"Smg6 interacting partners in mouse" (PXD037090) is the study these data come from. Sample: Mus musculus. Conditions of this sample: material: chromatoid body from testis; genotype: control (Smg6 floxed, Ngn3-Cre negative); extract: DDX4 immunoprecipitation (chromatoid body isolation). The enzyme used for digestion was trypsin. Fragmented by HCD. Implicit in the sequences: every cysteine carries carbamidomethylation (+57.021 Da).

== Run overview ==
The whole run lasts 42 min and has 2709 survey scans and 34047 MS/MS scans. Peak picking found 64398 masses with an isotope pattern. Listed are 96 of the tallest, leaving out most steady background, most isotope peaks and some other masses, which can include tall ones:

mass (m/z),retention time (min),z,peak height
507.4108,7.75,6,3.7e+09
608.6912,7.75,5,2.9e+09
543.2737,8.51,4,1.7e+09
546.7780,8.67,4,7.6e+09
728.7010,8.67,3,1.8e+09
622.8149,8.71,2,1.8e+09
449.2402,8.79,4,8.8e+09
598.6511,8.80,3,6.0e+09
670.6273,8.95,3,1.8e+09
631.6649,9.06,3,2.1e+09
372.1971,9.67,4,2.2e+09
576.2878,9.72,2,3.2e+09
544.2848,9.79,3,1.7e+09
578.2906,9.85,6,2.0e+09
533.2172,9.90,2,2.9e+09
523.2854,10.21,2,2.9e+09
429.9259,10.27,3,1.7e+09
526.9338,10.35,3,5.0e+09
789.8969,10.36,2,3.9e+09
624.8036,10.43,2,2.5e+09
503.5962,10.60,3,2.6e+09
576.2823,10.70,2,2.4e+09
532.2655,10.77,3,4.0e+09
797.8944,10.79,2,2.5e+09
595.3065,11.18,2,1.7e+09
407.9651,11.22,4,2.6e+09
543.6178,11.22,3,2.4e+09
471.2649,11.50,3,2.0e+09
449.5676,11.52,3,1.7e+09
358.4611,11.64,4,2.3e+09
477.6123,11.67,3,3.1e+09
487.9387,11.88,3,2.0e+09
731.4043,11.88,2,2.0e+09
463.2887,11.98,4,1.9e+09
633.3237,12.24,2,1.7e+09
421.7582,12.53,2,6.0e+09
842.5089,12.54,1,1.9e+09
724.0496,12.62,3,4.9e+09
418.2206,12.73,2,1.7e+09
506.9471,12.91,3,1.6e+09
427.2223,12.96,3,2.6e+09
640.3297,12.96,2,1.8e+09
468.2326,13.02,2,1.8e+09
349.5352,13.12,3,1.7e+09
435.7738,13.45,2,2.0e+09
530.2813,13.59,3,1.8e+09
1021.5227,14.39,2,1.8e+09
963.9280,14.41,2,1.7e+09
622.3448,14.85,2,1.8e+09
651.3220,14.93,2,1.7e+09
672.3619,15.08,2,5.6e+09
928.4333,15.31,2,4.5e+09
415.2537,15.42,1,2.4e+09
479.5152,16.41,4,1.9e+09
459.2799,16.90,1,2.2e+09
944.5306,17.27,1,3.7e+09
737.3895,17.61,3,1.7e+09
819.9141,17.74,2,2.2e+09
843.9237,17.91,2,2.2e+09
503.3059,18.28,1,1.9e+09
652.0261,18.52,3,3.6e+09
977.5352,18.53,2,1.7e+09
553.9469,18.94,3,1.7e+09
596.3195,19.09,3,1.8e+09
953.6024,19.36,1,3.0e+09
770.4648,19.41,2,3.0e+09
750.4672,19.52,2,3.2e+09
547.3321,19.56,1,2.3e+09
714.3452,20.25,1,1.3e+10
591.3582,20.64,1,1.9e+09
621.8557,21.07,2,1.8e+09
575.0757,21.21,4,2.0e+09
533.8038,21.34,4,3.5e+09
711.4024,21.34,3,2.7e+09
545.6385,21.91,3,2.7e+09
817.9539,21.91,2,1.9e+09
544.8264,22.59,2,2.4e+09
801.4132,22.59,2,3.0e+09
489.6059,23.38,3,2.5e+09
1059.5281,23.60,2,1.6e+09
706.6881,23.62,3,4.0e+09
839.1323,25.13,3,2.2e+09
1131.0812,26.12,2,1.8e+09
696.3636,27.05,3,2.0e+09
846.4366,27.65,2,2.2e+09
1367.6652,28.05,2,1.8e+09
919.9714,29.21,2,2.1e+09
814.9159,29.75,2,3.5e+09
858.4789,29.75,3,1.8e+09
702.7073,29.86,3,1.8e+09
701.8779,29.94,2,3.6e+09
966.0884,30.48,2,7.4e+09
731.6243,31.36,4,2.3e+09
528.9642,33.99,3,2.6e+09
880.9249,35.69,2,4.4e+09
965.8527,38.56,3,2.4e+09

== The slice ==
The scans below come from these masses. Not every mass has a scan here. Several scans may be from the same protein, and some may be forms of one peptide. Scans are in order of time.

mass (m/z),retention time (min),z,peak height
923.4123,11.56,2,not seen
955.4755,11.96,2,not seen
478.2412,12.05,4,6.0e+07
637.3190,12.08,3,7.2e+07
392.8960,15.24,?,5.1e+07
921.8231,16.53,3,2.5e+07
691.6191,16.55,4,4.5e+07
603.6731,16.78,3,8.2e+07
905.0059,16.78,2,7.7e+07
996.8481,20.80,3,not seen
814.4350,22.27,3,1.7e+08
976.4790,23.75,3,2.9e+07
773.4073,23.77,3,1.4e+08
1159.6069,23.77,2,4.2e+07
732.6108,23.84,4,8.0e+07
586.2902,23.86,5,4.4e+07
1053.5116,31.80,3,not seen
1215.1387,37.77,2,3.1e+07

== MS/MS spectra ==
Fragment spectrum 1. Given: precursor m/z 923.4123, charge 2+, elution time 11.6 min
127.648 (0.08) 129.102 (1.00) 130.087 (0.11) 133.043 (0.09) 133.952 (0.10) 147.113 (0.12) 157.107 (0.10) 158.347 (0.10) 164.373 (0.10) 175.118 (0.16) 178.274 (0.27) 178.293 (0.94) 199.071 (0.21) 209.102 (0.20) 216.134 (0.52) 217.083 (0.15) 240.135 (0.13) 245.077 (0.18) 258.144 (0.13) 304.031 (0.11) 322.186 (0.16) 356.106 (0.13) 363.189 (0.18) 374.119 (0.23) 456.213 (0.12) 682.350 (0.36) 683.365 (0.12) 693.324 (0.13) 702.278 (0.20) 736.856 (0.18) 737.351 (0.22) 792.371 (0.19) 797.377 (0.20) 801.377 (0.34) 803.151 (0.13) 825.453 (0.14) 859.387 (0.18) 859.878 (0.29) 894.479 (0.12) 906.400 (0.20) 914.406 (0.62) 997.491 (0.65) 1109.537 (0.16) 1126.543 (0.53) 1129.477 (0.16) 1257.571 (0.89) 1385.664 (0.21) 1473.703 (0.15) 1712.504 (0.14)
Sequence: EDESKMESLDRYSEK - near certain
From: Serine/threonine-protein kinase 31 (Stk31, Q99MW1)
Peak annotations: 129.10 -> y1-H2O; 1257.57 -> y10; 997.49 -> y8; 914.41 -> precursor-H2O 2+; 1126.54 -> y9; 216.13 -> SK internal; 682.35 -> y5; 801.38 -> y13 2+; 374.12 -> b3; 1385.66 -> y11; 702.28 -> b6-H2O; 797.38 -> y6; 792.37 -> y13-H2O 2+; 363.19 -> y3; 245.08 -> b2; 736.86 -> y12 2+; 217.08 -> a2; 258.14 -> y2-H2O; 356.11 -> b3-H2O; 147.11 -> y1; 130.09 -> y1-NH3

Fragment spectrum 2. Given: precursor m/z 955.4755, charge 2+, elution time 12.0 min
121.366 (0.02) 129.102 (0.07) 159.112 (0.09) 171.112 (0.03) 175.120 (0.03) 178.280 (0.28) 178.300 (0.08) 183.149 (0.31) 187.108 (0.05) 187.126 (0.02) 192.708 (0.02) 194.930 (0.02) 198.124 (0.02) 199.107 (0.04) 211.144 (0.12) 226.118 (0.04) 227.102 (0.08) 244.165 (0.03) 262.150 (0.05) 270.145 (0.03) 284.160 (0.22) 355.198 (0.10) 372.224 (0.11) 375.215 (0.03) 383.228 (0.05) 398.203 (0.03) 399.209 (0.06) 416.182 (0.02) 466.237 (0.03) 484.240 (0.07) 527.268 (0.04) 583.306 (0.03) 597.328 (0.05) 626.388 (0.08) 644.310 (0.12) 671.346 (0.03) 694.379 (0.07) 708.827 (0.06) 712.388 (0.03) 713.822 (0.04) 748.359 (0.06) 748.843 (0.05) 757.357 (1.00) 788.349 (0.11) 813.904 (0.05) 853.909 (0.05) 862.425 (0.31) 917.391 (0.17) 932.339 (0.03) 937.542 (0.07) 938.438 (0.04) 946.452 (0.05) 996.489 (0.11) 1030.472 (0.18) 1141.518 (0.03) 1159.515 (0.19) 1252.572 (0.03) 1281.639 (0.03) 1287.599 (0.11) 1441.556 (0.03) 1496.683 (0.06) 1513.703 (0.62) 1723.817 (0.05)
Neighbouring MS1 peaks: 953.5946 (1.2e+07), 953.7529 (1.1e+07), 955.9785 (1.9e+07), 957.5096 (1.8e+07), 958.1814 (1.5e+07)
Sequence: SVPIPEKEIECTQHSR - near certain
From: Serine/threonine-protein kinase 31 (Stk31, Q99MW1)
Peak annotations: 757.36 -> y12 2+; 1513.70 -> y12; 183.15 -> PI-CO internal; 862.43 -> y14 2+; 284.16 -> b3; 1159.52 -> y9; 1030.47 -> y8; 917.39 -> y7; 211.14 -> PI internal; 644.31 -> y10 2+; 788.35 -> y6; 1287.60 -> y10; 355.20 -> PEK internal; 159.11 -> a2; 227.10 -> PE internal; 694.38 -> PIPEKE internal; 484.24 -> PEKE internal; 1496.68 -> y12-NH3; 399.21 -> y3; 748.36 -> y12-H2O 2+; 708.83 -> y11 2+; 187.11 -> b2; 813.90 -> y13 2+; 597.33 -> PEKEI internal; 853.91 -> y14-NH3 2+; 262.15 -> y2; 748.84 -> y12-NH3 2+; 527.27 -> y4; 1141.52 -> y9-H2O; 175.12 -> y1
Likely co-fragmented peptide: TPAQSGAWDPNNPNTPSR [z=2] - 199.11 -> b2; 270.15 -> b3; 398.20 -> b4; 671.35 -> y6; 996.49 -> y9

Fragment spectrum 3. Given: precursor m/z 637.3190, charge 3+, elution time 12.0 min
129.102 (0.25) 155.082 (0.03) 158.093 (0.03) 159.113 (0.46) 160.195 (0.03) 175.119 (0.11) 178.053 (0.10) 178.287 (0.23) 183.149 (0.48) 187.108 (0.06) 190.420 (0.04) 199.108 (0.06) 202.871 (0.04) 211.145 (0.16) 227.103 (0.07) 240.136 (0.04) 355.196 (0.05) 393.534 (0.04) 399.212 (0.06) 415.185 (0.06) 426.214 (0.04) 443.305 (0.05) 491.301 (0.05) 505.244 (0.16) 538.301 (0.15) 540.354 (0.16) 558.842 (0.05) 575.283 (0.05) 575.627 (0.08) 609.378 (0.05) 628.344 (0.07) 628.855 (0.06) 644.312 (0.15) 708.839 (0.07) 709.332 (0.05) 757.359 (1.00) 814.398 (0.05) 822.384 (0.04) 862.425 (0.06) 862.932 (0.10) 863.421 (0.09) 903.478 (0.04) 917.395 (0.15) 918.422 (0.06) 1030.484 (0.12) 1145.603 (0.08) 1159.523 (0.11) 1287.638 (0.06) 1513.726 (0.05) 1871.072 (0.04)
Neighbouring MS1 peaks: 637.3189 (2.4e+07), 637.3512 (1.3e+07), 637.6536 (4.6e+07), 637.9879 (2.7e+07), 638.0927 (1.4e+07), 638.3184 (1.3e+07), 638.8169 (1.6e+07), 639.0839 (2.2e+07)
Same neutral mass as scan 2, in a different charge state and at about the same time. Recurring here: scan 2's y7, y8, y9, y10 2+, y11 2+, y12, y12 2+ and y14 2+.
Sequence: SVPIPEKEIECTQHSR - near certain
From: Serine/threonine-protein kinase 31 (Stk31, Q99MW1)
Peak annotations: 757.36 -> y12 2+; 183.15 -> PI-CO internal; 159.11 -> a2; 211.15 -> PI internal; 917.40 -> y7; 644.31 -> y10 2+; 1030.48 -> y8; 175.12 -> y1; 1159.52 -> y9; 862.93 -> y14 2+ 13C; 227.10 -> PE internal; 708.84 -> y11 2+; 1287.64 -> y10; 399.21 -> y3; 862.43 -> y14 2+; 187.11 -> b2; 199.11 -> PE-CO internal; 1513.73 -> y12; 158.09 -> y1-NH3

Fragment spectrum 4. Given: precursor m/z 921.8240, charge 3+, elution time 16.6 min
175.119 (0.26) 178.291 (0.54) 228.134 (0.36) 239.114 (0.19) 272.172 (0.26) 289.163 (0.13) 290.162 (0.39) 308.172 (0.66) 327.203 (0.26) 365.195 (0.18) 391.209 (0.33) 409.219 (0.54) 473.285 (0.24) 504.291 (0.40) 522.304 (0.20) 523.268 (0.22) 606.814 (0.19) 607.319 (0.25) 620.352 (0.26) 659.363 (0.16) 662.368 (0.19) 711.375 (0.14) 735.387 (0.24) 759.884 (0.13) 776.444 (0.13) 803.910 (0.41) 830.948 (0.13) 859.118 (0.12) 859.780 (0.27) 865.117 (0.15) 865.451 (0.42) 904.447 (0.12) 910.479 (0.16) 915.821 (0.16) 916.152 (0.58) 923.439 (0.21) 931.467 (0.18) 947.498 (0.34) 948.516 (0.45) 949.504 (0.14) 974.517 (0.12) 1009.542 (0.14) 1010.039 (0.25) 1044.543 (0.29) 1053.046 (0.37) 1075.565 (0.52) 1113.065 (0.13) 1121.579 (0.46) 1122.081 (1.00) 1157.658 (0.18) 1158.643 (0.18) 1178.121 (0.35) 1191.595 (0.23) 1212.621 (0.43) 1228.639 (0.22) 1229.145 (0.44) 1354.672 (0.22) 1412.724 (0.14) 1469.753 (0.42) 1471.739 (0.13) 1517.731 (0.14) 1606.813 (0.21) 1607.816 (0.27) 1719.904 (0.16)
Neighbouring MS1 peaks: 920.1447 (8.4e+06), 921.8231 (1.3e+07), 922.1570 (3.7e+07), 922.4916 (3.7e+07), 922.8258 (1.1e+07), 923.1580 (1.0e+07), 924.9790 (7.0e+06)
Sequence: GLHTLHSANIIHGSLHQNNVFALNR - near certain
From: Serine/threonine-protein kinase 31 (Stk31, Q99MW1)
Peak annotations: 1122.08 -> y20 2+ 13C; 308.17 -> b3; 916.15 -> precursor-NH3 3+; 409.22 -> b4; 1075.57 -> y9; 1121.58 -> y20 2+; 1229.15 -> b23-H2O 2+; 1212.62 -> y10; 865.45 -> y23 3+ 13C; 1469.75 -> y13; 803.91 -> y14 2+; 504.29 -> b5-H2O; 290.16 -> b3-H2O; 1053.05 -> y19 2+; 1178.12 -> y21 2+; 947.50 -> y8; 391.21 -> b4-H2O; 1044.54 -> b10; 1607.82 -> y14 13C; 620.35 -> y5; 175.12 -> y1; 1010.04 -> y18 2+ 13C; 607.32 -> y10 2+ 13C; 473.29 -> y4; 735.39 -> y13 2+; 1228.64 -> y22 2+; 1606.81 -> y14; 522.30 -> b5; 606.81 -> y10 2+; 239.11 -> HT internal; 931.47 -> b9; 1157.66 -> b11; 1719.90 -> y15; 915.82 -> precursor-H2O 3+; 659.36 -> b6; 865.12 -> y23 3+; 1009.54 -> y18 2+; 1412.72 -> y12; 711.38 -> b14-NH3 2+; 1113.07 -> y20-NH3 2+; 289.16 -> y2
Likely co-fragmented peptide: INVYYNEATGGKYVPR [z=2] - 228.13 -> b2; 272.17 -> y2; 327.20 -> b3; 776.44 -> y7; 1354.67 -> y12; 1517.73 -> y13

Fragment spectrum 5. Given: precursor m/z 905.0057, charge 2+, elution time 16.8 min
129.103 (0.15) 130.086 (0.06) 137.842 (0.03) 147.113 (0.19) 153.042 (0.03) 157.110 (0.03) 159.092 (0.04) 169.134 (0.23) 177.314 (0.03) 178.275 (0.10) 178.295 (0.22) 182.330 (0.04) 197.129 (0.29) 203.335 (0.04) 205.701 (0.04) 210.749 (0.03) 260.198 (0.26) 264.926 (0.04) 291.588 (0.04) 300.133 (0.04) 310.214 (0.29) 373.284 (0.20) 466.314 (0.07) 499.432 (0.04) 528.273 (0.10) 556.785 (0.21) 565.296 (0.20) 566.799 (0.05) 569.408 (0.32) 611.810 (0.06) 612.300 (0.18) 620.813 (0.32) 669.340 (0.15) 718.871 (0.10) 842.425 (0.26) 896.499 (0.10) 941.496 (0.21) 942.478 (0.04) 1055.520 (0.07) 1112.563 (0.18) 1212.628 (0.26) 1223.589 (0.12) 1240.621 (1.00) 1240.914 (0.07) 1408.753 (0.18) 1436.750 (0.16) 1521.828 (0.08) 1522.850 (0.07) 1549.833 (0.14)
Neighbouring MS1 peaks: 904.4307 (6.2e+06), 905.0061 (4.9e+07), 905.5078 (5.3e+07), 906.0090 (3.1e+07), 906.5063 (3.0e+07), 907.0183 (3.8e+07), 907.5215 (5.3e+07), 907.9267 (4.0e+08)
Sequence: RPLVCSEVNGQPVLLK - near certain
From: Serine/threonine-protein kinase 31 (Stk31, Q99MW1)
Peak annotations: 1240.62 -> b11; 620.81 -> b11 2+; 569.41 -> y5; 310.21 -> PLV internal; 197.13 -> PV internal; 1212.63 -> a11; 842.43 -> b7; 260.20 -> y2; 169.13 -> PV-CO internal; 941.50 -> b8; 556.79 -> b10 2+; 373.28 -> y3; 147.11 -> y1; 1112.56 -> b10; 612.30 -> b11-NH3 2+; 1408.75 -> a13; 1436.75 -> b13; 129.10 -> y1-H2O; 669.34 -> b12 2+; 1549.83 -> b14; 1223.59 -> b11-NH3; 896.50 -> precursor-NH3 2+; 718.87 -> b13 2+; 528.27 -> b9 2+; 1521.83 -> a14; 1055.52 -> b9; 466.31 -> b4; 130.09 -> y1-NH3; 611.81 -> b11-H2O 2+; 300.13 -> NGQ internal

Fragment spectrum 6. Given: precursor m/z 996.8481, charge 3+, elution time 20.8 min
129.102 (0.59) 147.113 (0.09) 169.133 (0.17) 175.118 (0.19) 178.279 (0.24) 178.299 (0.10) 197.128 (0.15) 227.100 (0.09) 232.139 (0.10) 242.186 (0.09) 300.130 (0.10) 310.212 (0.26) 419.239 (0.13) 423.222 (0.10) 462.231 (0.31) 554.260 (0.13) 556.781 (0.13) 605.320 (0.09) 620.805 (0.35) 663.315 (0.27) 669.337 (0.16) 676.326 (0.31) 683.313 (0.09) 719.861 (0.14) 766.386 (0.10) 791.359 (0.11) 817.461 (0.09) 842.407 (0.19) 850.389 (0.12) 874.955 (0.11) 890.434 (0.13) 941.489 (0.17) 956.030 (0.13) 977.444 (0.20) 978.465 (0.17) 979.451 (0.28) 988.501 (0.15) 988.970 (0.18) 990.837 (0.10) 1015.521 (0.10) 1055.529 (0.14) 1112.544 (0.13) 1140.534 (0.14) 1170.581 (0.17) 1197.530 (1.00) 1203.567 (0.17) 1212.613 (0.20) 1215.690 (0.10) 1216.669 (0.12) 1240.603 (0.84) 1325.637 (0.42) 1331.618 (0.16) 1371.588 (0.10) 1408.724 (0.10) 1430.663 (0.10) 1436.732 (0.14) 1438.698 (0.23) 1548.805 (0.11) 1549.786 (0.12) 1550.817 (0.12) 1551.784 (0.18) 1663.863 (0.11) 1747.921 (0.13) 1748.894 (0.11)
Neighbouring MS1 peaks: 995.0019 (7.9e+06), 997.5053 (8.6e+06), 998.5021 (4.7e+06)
Sequence: RPLVCSEVNGQPVLLKGYSVDVDTEGR isolated at M+1 - near certain
From: Serine/threonine-protein kinase 31 (Stk31, Q99MW1)
Peak annotations: 1197.53 -> y11; 1240.60 -> b11; 1325.64 -> y12; 620.81 -> b11 2+; 676.33 -> y6; 462.23 -> y4; 663.32 -> y12 2+; 310.21 -> PLV internal; 1438.70 -> y13; 1212.61 -> a11; 977.44 -> y9; 175.12 -> y1; 842.41 -> b7; 1551.78 -> y14; 169.13 -> PV-CO internal; 941.49 -> b8; 669.34 -> b12 2+; 197.13 -> PV internal; 1436.73 -> b13; 1140.53 -> y10; 1055.53 -> b9; 719.86 -> y13 2+; 890.43 -> y8; 1112.54 -> b10; 1747.92 -> y16; 556.78 -> b10 2+; 1549.79 -> b14; 791.36 -> y7; 300.13 -> NGQ internal; 1015.52 -> y19-NH3 2+; 990.84 -> precursor-NH3 3+; 232.14 -> y2; 242.19 -> LK internal

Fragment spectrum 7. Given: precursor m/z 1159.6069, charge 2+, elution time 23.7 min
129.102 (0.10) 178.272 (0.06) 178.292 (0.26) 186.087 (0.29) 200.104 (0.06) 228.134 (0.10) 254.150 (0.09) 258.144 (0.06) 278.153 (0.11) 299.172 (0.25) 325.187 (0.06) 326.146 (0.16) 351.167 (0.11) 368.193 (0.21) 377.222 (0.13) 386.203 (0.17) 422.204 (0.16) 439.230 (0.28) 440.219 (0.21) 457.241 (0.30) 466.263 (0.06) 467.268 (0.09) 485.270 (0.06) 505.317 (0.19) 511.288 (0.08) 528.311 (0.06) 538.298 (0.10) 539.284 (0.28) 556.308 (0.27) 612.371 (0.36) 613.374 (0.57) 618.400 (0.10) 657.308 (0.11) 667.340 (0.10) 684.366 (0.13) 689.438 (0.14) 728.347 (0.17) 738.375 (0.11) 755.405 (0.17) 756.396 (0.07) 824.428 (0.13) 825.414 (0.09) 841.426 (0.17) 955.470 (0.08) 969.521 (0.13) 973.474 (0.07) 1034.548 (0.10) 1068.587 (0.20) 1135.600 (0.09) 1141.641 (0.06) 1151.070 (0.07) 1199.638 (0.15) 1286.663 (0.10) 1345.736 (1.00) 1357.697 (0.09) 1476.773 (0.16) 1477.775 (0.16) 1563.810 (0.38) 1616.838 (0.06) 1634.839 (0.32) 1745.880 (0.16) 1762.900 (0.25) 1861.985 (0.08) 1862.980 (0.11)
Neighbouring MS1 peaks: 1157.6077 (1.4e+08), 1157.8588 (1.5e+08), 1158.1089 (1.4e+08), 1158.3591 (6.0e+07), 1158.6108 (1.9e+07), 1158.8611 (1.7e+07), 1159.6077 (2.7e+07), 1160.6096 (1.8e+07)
Sequence: ANLSAVQASMPLTSEEALKVMK - near certain
From: Serine/threonine-protein kinase 31 (Stk31, Q99MW1)
Peak annotations: 1345.74 -> y12; 1563.81 -> y14; 1634.84 -> y15; 457.24 -> b5; 186.09 -> b2; 439.23 -> b5-H2O; 539.28 -> b6-NH3; 556.31 -> b6; 1762.90 -> y16; 299.17 -> b3; 440.22 -> b5-NH3; 368.19 -> b4-H2O; 505.32 -> y4; 386.20 -> b4; 755.41 -> b8; 1477.78 -> y13 13C; 1745.88 -> y16-NH3; 1476.77 -> y13; 689.44 -> y6; 684.37 -> b7; 824.43 -> b9-H2O; 377.22 -> y3; 657.31 -> PLTSEE internal; 1862.98 -> y17 13C; 278.15 -> y2; 738.38 -> b8-NH3; 618.40 -> y5; 1034.55 -> y9; 228.13 -> NL internal; 129.10 -> y1-H2O; 667.34 -> b7-NH3; 538.30 -> b6-H2O; 825.41 -> b9-NH3; 1135.60 -> y10; 955.47 -> b10-H2O; 1861.99 -> y17; 973.47 -> b10; 528.31 -> a6; 1616.84 -> y15-H2O; 200.10 -> QA internal; 258.14 -> SAV internal

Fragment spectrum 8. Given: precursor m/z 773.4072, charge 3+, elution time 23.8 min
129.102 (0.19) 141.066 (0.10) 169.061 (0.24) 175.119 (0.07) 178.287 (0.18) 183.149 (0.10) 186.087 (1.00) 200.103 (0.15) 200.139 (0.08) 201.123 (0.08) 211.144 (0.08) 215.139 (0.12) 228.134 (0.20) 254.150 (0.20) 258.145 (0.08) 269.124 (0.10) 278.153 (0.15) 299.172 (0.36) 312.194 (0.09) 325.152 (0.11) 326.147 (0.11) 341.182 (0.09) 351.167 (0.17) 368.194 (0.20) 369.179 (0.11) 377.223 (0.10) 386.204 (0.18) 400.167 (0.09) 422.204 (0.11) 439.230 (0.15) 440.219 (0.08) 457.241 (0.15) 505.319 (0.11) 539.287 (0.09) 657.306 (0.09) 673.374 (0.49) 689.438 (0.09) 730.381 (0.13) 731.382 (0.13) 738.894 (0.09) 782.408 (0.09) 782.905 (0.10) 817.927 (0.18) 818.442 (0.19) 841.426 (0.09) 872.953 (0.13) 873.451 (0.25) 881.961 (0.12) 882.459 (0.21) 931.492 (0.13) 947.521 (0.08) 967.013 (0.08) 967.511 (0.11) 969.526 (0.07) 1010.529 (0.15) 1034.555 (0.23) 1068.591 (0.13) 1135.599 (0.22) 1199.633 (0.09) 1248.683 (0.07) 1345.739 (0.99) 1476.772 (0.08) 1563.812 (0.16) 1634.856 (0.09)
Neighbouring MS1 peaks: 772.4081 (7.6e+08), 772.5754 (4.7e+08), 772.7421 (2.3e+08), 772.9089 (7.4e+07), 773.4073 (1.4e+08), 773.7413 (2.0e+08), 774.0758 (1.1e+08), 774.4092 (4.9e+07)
The same neutral mass as scan 7, in a different charge state and at about the same time. Shared peaks include that scan's y4, y6, y9, y10, y12, y13, y14 and y15.
Sequence: ANLSAVQASMPLTSEEALKVMK - near certain
From: Serine/threonine-protein kinase 31 (Stk31, Q99MW1)
Peak annotations: 186.09 -> b2; 1345.74 -> y12; 673.37 -> y12 2+; 299.17 -> b3; 873.45 -> y16-NH3 2+; 169.06 -> b2-NH3; 1034.56 -> y9; 1135.60 -> y10; 882.46 -> y16 2+ 13C; 368.19 -> b4-H2O; 228.13 -> NL internal; 129.10 -> y1-H2O; 386.20 -> b4; 817.93 -> y15 2+; 1563.81 -> y14; 439.23 -> b5-H2O; 200.10 -> QA internal; 278.15 -> y2; 457.24 -> b5; 1010.53 -> y19 2+; 931.49 -> y17 2+; 730.38 -> y13-NH3 2+; 872.95 -> y16-H2O 2+; 881.96 -> y16 2+; 215.14 -> LT internal; 967.51 -> y18 2+ 13C; 369.18 -> b4-NH3; 505.32 -> y4; 782.91 -> y14 2+ 13C; 183.15 -> PL-CO internal; 377.22 -> y3; 782.41 -> y14 2+; 312.19 -> PLT internal; 689.44 -> y6; 539.29 -> b6-NH3; 738.89 -> y13 2+; 1634.86 -> y15; 657.31 -> PLTSEE internal; 967.01 -> y18 2+; 1476.77 -> y13; 200.14 -> NL-CO internal; 258.15 -> SAV internal; 201.12 -> LS internal; 211.14 -> PL internal; 947.52 -> y8; 1248.68 -> y11

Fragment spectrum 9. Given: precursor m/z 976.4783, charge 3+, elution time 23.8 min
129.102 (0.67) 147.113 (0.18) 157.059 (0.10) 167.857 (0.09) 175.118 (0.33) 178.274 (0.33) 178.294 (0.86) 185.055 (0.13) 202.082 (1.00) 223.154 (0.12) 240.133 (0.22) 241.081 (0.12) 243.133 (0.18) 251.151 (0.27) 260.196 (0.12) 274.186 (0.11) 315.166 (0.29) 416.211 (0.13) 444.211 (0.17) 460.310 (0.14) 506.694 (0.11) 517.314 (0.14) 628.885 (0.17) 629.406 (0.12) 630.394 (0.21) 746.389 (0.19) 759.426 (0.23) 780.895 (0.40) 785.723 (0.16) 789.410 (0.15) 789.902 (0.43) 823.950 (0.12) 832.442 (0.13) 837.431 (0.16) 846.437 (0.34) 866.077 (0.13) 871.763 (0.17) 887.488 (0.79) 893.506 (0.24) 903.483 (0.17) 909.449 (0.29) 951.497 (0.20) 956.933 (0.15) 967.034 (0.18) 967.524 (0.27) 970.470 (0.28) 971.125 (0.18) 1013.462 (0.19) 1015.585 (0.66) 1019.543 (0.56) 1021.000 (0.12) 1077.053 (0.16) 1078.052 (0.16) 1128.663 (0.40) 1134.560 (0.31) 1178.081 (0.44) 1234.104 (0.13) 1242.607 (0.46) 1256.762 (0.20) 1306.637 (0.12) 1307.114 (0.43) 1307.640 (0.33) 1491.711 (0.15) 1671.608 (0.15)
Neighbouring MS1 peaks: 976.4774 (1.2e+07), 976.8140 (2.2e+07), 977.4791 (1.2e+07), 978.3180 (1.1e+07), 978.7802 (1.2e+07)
Sequence: SNLEESDDHDGTEIEKIKQEITQLR - near certain
From: Serine/threonine-protein kinase 31 (Stk31, Q99MW1)
Peak annotations: 202.08 -> b2; 887.49 -> y7; 1015.59 -> y8; 1019.54 -> y17 2+; 1242.61 -> y21 2+; 1178.08 -> y20 2+; 1307.11 -> y22 2+; 1128.66 -> y9; 175.12 -> y1; 1134.56 -> y19 2+; 315.17 -> b3; 909.45 -> y23 3+; 970.47 -> precursor-H2O 3+; 893.51 -> y15 2+; 759.43 -> y6; 630.39 -> y5; 1256.76 -> y10; 243.13 -> LE internal; 628.89 -> y10 2+; 444.21 -> b4; 1077.05 -> y18 2+; 956.93 -> b17 2+; 517.31 -> y4; 185.06 -> b2-NH3; 416.21 -> a4; 1234.10 -> y21-NH3 2+

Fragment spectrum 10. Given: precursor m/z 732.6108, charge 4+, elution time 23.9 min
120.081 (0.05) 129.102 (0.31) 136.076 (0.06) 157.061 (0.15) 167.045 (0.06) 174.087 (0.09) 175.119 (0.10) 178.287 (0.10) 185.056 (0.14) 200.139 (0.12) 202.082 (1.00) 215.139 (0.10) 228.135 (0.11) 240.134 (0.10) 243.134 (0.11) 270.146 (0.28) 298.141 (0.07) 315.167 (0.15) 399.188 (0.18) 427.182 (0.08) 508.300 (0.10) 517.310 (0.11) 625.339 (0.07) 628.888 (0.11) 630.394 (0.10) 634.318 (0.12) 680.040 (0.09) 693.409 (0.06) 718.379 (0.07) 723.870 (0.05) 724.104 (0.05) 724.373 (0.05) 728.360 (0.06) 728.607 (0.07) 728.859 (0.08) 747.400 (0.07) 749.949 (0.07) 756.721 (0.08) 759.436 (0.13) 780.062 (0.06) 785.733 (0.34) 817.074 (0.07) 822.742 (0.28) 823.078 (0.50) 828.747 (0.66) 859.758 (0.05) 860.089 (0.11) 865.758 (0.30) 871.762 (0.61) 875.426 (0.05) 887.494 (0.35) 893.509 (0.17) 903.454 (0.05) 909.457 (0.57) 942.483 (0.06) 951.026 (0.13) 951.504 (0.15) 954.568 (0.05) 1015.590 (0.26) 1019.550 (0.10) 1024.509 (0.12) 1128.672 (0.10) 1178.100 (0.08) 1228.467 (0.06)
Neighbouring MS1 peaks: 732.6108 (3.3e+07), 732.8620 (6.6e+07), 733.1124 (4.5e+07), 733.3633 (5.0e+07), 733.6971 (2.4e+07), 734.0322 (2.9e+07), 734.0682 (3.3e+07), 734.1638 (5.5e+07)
The same neutral mass as scan 9, in a different charge state and at about the same time. The peaks in common include that scan's y7, y8, y9, y10 2+, y15 2+, y17 2+, y20 2+ and y23 3+.
Sequence: SNLEESDDHDGTEIEKIKQEITQLR - near certain
From: Serine/threonine-protein kinase 31 (Stk31, Q99MW1)
Peak annotations: 202.08 -> b2; 828.75 -> y21 3+; 871.76 -> y22 3+; 909.46 -> y23 3+; 887.49 -> y7; 785.73 -> y20 3+; 1015.59 -> y8; 893.51 -> y15 2+; 315.17 -> b3; 185.06 -> b2-NH3; 759.44 -> y6; 951.03 -> y16 2+; 200.14 -> NL-CO internal; 243.13 -> LE internal; 517.31 -> y4; 228.14 -> NL internal; 628.89 -> y10 2+; 215.14 -> IT internal; 1128.67 -> y9; 175.12 -> y1; 508.30 -> y8 2+; 1019.55 -> y17 2+; 630.39 -> y5; 174.09 -> a2; 680.04 -> y17 3+; 427.18 -> b4-NH3; 756.72 -> y19 3+; 728.86 -> precursor-NH3 4+ 13C2; 1178.10 -> y20 2+; 718.38 -> y18 3+; 728.61 -> precursor-NH3 4+ 13C; 749.95 -> y12 2+; 298.14 -> b3-NH3; 728.36 -> precursor-NH3 4+; 693.41 -> y11 2+

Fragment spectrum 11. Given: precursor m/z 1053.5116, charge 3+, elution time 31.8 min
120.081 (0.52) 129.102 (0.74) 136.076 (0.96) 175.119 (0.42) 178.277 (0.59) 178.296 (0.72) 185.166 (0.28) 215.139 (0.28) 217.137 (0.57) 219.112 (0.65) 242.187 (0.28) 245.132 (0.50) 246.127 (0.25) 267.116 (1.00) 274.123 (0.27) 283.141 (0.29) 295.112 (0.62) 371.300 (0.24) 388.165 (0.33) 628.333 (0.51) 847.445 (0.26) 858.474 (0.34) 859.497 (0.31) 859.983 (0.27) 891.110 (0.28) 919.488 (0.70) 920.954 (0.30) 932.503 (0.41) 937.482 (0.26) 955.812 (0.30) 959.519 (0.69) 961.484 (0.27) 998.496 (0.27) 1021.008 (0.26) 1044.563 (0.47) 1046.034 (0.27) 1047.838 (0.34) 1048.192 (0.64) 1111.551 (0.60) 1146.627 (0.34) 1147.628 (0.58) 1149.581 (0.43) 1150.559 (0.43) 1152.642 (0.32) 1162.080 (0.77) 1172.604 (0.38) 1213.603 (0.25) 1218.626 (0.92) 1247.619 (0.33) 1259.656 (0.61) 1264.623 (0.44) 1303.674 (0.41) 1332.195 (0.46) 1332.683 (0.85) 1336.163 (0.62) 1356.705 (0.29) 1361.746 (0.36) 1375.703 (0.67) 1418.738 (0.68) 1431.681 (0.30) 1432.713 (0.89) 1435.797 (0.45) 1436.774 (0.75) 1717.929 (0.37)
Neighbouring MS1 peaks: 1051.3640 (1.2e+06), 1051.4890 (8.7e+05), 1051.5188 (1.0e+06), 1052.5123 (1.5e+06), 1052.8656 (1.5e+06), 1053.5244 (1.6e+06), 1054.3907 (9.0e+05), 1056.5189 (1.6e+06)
Sequence: YMNSGGLLTMSLERDLLDTEPMKELSSK - very likely
From: Serine/threonine-protein kinase 31 (Stk31, Q99MW1)
Peak annotations: 267.12 -> a2; 136.08 -> Y immonium; 1218.63 -> y21 2+; 1432.71 -> y26 2+; 1162.08 -> y20 2+; 129.10 -> y1-H2O; 919.49 -> y8; 1375.70 -> y25 2+; 295.11 -> b2; 1111.55 -> y19 2+; 1332.20 -> y24 2+; 1264.62 -> y11; 1149.58 -> y10; 1303.67 -> y23 2+; 1047.84 -> precursor-NH3 3+; 1046.03 -> y18 2+; 937.48 -> y16-NH3 2+

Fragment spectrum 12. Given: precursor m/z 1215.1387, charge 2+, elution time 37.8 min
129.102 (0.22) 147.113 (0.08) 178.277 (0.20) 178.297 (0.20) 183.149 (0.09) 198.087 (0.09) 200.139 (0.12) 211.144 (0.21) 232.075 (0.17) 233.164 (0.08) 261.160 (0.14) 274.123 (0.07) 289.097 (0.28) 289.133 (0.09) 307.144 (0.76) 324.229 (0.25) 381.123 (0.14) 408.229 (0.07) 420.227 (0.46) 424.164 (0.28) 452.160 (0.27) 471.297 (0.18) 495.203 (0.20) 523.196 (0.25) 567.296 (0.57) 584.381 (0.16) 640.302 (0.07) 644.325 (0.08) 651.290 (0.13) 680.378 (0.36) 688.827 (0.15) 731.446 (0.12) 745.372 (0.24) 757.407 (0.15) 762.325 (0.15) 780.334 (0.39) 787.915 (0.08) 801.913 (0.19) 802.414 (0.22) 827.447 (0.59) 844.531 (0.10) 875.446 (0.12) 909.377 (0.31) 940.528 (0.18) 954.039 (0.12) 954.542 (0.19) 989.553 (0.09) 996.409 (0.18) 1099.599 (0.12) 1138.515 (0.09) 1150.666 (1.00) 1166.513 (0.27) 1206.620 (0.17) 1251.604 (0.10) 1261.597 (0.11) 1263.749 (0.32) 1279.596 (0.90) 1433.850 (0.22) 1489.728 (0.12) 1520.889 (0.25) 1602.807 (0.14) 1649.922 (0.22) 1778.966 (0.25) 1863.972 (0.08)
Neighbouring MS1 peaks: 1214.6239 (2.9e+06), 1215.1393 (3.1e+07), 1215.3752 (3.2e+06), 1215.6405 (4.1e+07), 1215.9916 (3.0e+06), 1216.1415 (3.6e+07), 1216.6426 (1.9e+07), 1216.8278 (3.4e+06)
Sequence: ACGYAKEESGLLPLIFLFLCK - near certain
From: Serine/threonine-protein kinase 31 (Stk31, Q99MW1)
Peak annotations: 1150.67 -> y9; 1279.60 -> b12; 307.14 -> y2; 827.45 -> y6; 567.30 -> y4; 420.23 -> y3; 780.33 -> b7; 680.38 -> y5; 1263.75 -> y10; 909.38 -> b8; 424.16 -> a4; 289.10 -> b3; 452.16 -> b4; 1166.51 -> b11; 523.20 -> b5; 1778.97 -> y15; 1520.89 -> y13; 324.23 -> LLP internal; 745.37 -> b14 2+; 1649.92 -> y14; 802.41 -> b15 2+ 13C; 129.10 -> y1-H2O; 1433.85 -> y12; 211.14 -> LP internal; 495.20 -> a5; 801.91 -> b15 2+; 954.54 -> y16 2+ 13C; 996.41 -> b9; 471.30 -> PLIF internal; 940.53 -> y7; 232.08 -> b2; 1206.62 -> precursor-NH3 2+; 584.38 -> PLIFL internal; 762.33 -> b7-H2O; 688.83 -> b13 2+; 261.16 -> IF internal; 1602.81 -> b15; 381.12 -> CGY internal; 651.29 -> b6; 1099.60 -> y19 2+; 200.14 -> AK internal; 1489.73 -> b14; 875.45 -> b16 2+; 954.04 -> y16 2+; 731.45 -> PLIFLF internal; 1261.60 -> b12-H2O; 1251.60 -> a12; 989.55 -> y17 2+; 183.15 -> LP-CO internal; 289.13 -> y2-H2O; 1138.52 -> a11; 147.11 -> y1; 233.16 -> IF-CO internal; 640.30 -> b12 2+; 408.23 -> FLF internal; 274.12 -> LC internal

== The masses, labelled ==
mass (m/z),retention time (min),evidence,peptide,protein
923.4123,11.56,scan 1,EDESKMESLDRYSEK,Stk31
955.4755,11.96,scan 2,SVPIPEKEIECTQHSR,Stk31
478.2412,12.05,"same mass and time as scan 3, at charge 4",SVPIPEKEIECTQHSR,Stk31
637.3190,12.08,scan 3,SVPIPEKEIECTQHSR,Stk31
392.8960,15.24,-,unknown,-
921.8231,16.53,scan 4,GLHTLHSANIIHGSLHQNNVFALNR,Stk31
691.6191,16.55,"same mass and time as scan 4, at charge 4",GLHTLHSANIIHGSLHQNNVFALNR,Stk31
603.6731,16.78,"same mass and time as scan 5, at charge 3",RPLVCSEVNGQPVLLK,Stk31
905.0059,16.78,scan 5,RPLVCSEVNGQPVLLK,Stk31
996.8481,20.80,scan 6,RPLVCSEVNGQPVLLKGYSVDVDTEGR isolated at M+1,Stk31
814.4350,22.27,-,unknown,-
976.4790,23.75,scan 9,SNLEESDDHDGTEIEKIKQEITQLR,Stk31
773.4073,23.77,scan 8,ANLSAVQASMPLTSEEALKVMK,Stk31
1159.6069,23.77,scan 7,ANLSAVQASMPLTSEEALKVMK,Stk31
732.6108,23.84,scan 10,SNLEESDDHDGTEIEKIKQEITQLR,Stk31
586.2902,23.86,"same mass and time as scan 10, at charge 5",SNLEESDDHDGTEIEKIKQEITQLR,Stk31
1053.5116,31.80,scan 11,YMNSGGLLTMSLERDLLDTEPMKELSSK,Stk31
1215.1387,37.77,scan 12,ACGYAKEESGLLPLIFLFLCK,Stk31

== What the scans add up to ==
- Scans 1, 2, 3, 4, 5, 6, 7, 8, 9, 10, 11 and 12: 9 peptides of Serine/threonine-protein kinase 31 (Stk31, Q99MW1). These scans cover residues 652-676, 716-770, 781-801, 816-837, 842-866 and 980-1010 of its 1018 residues.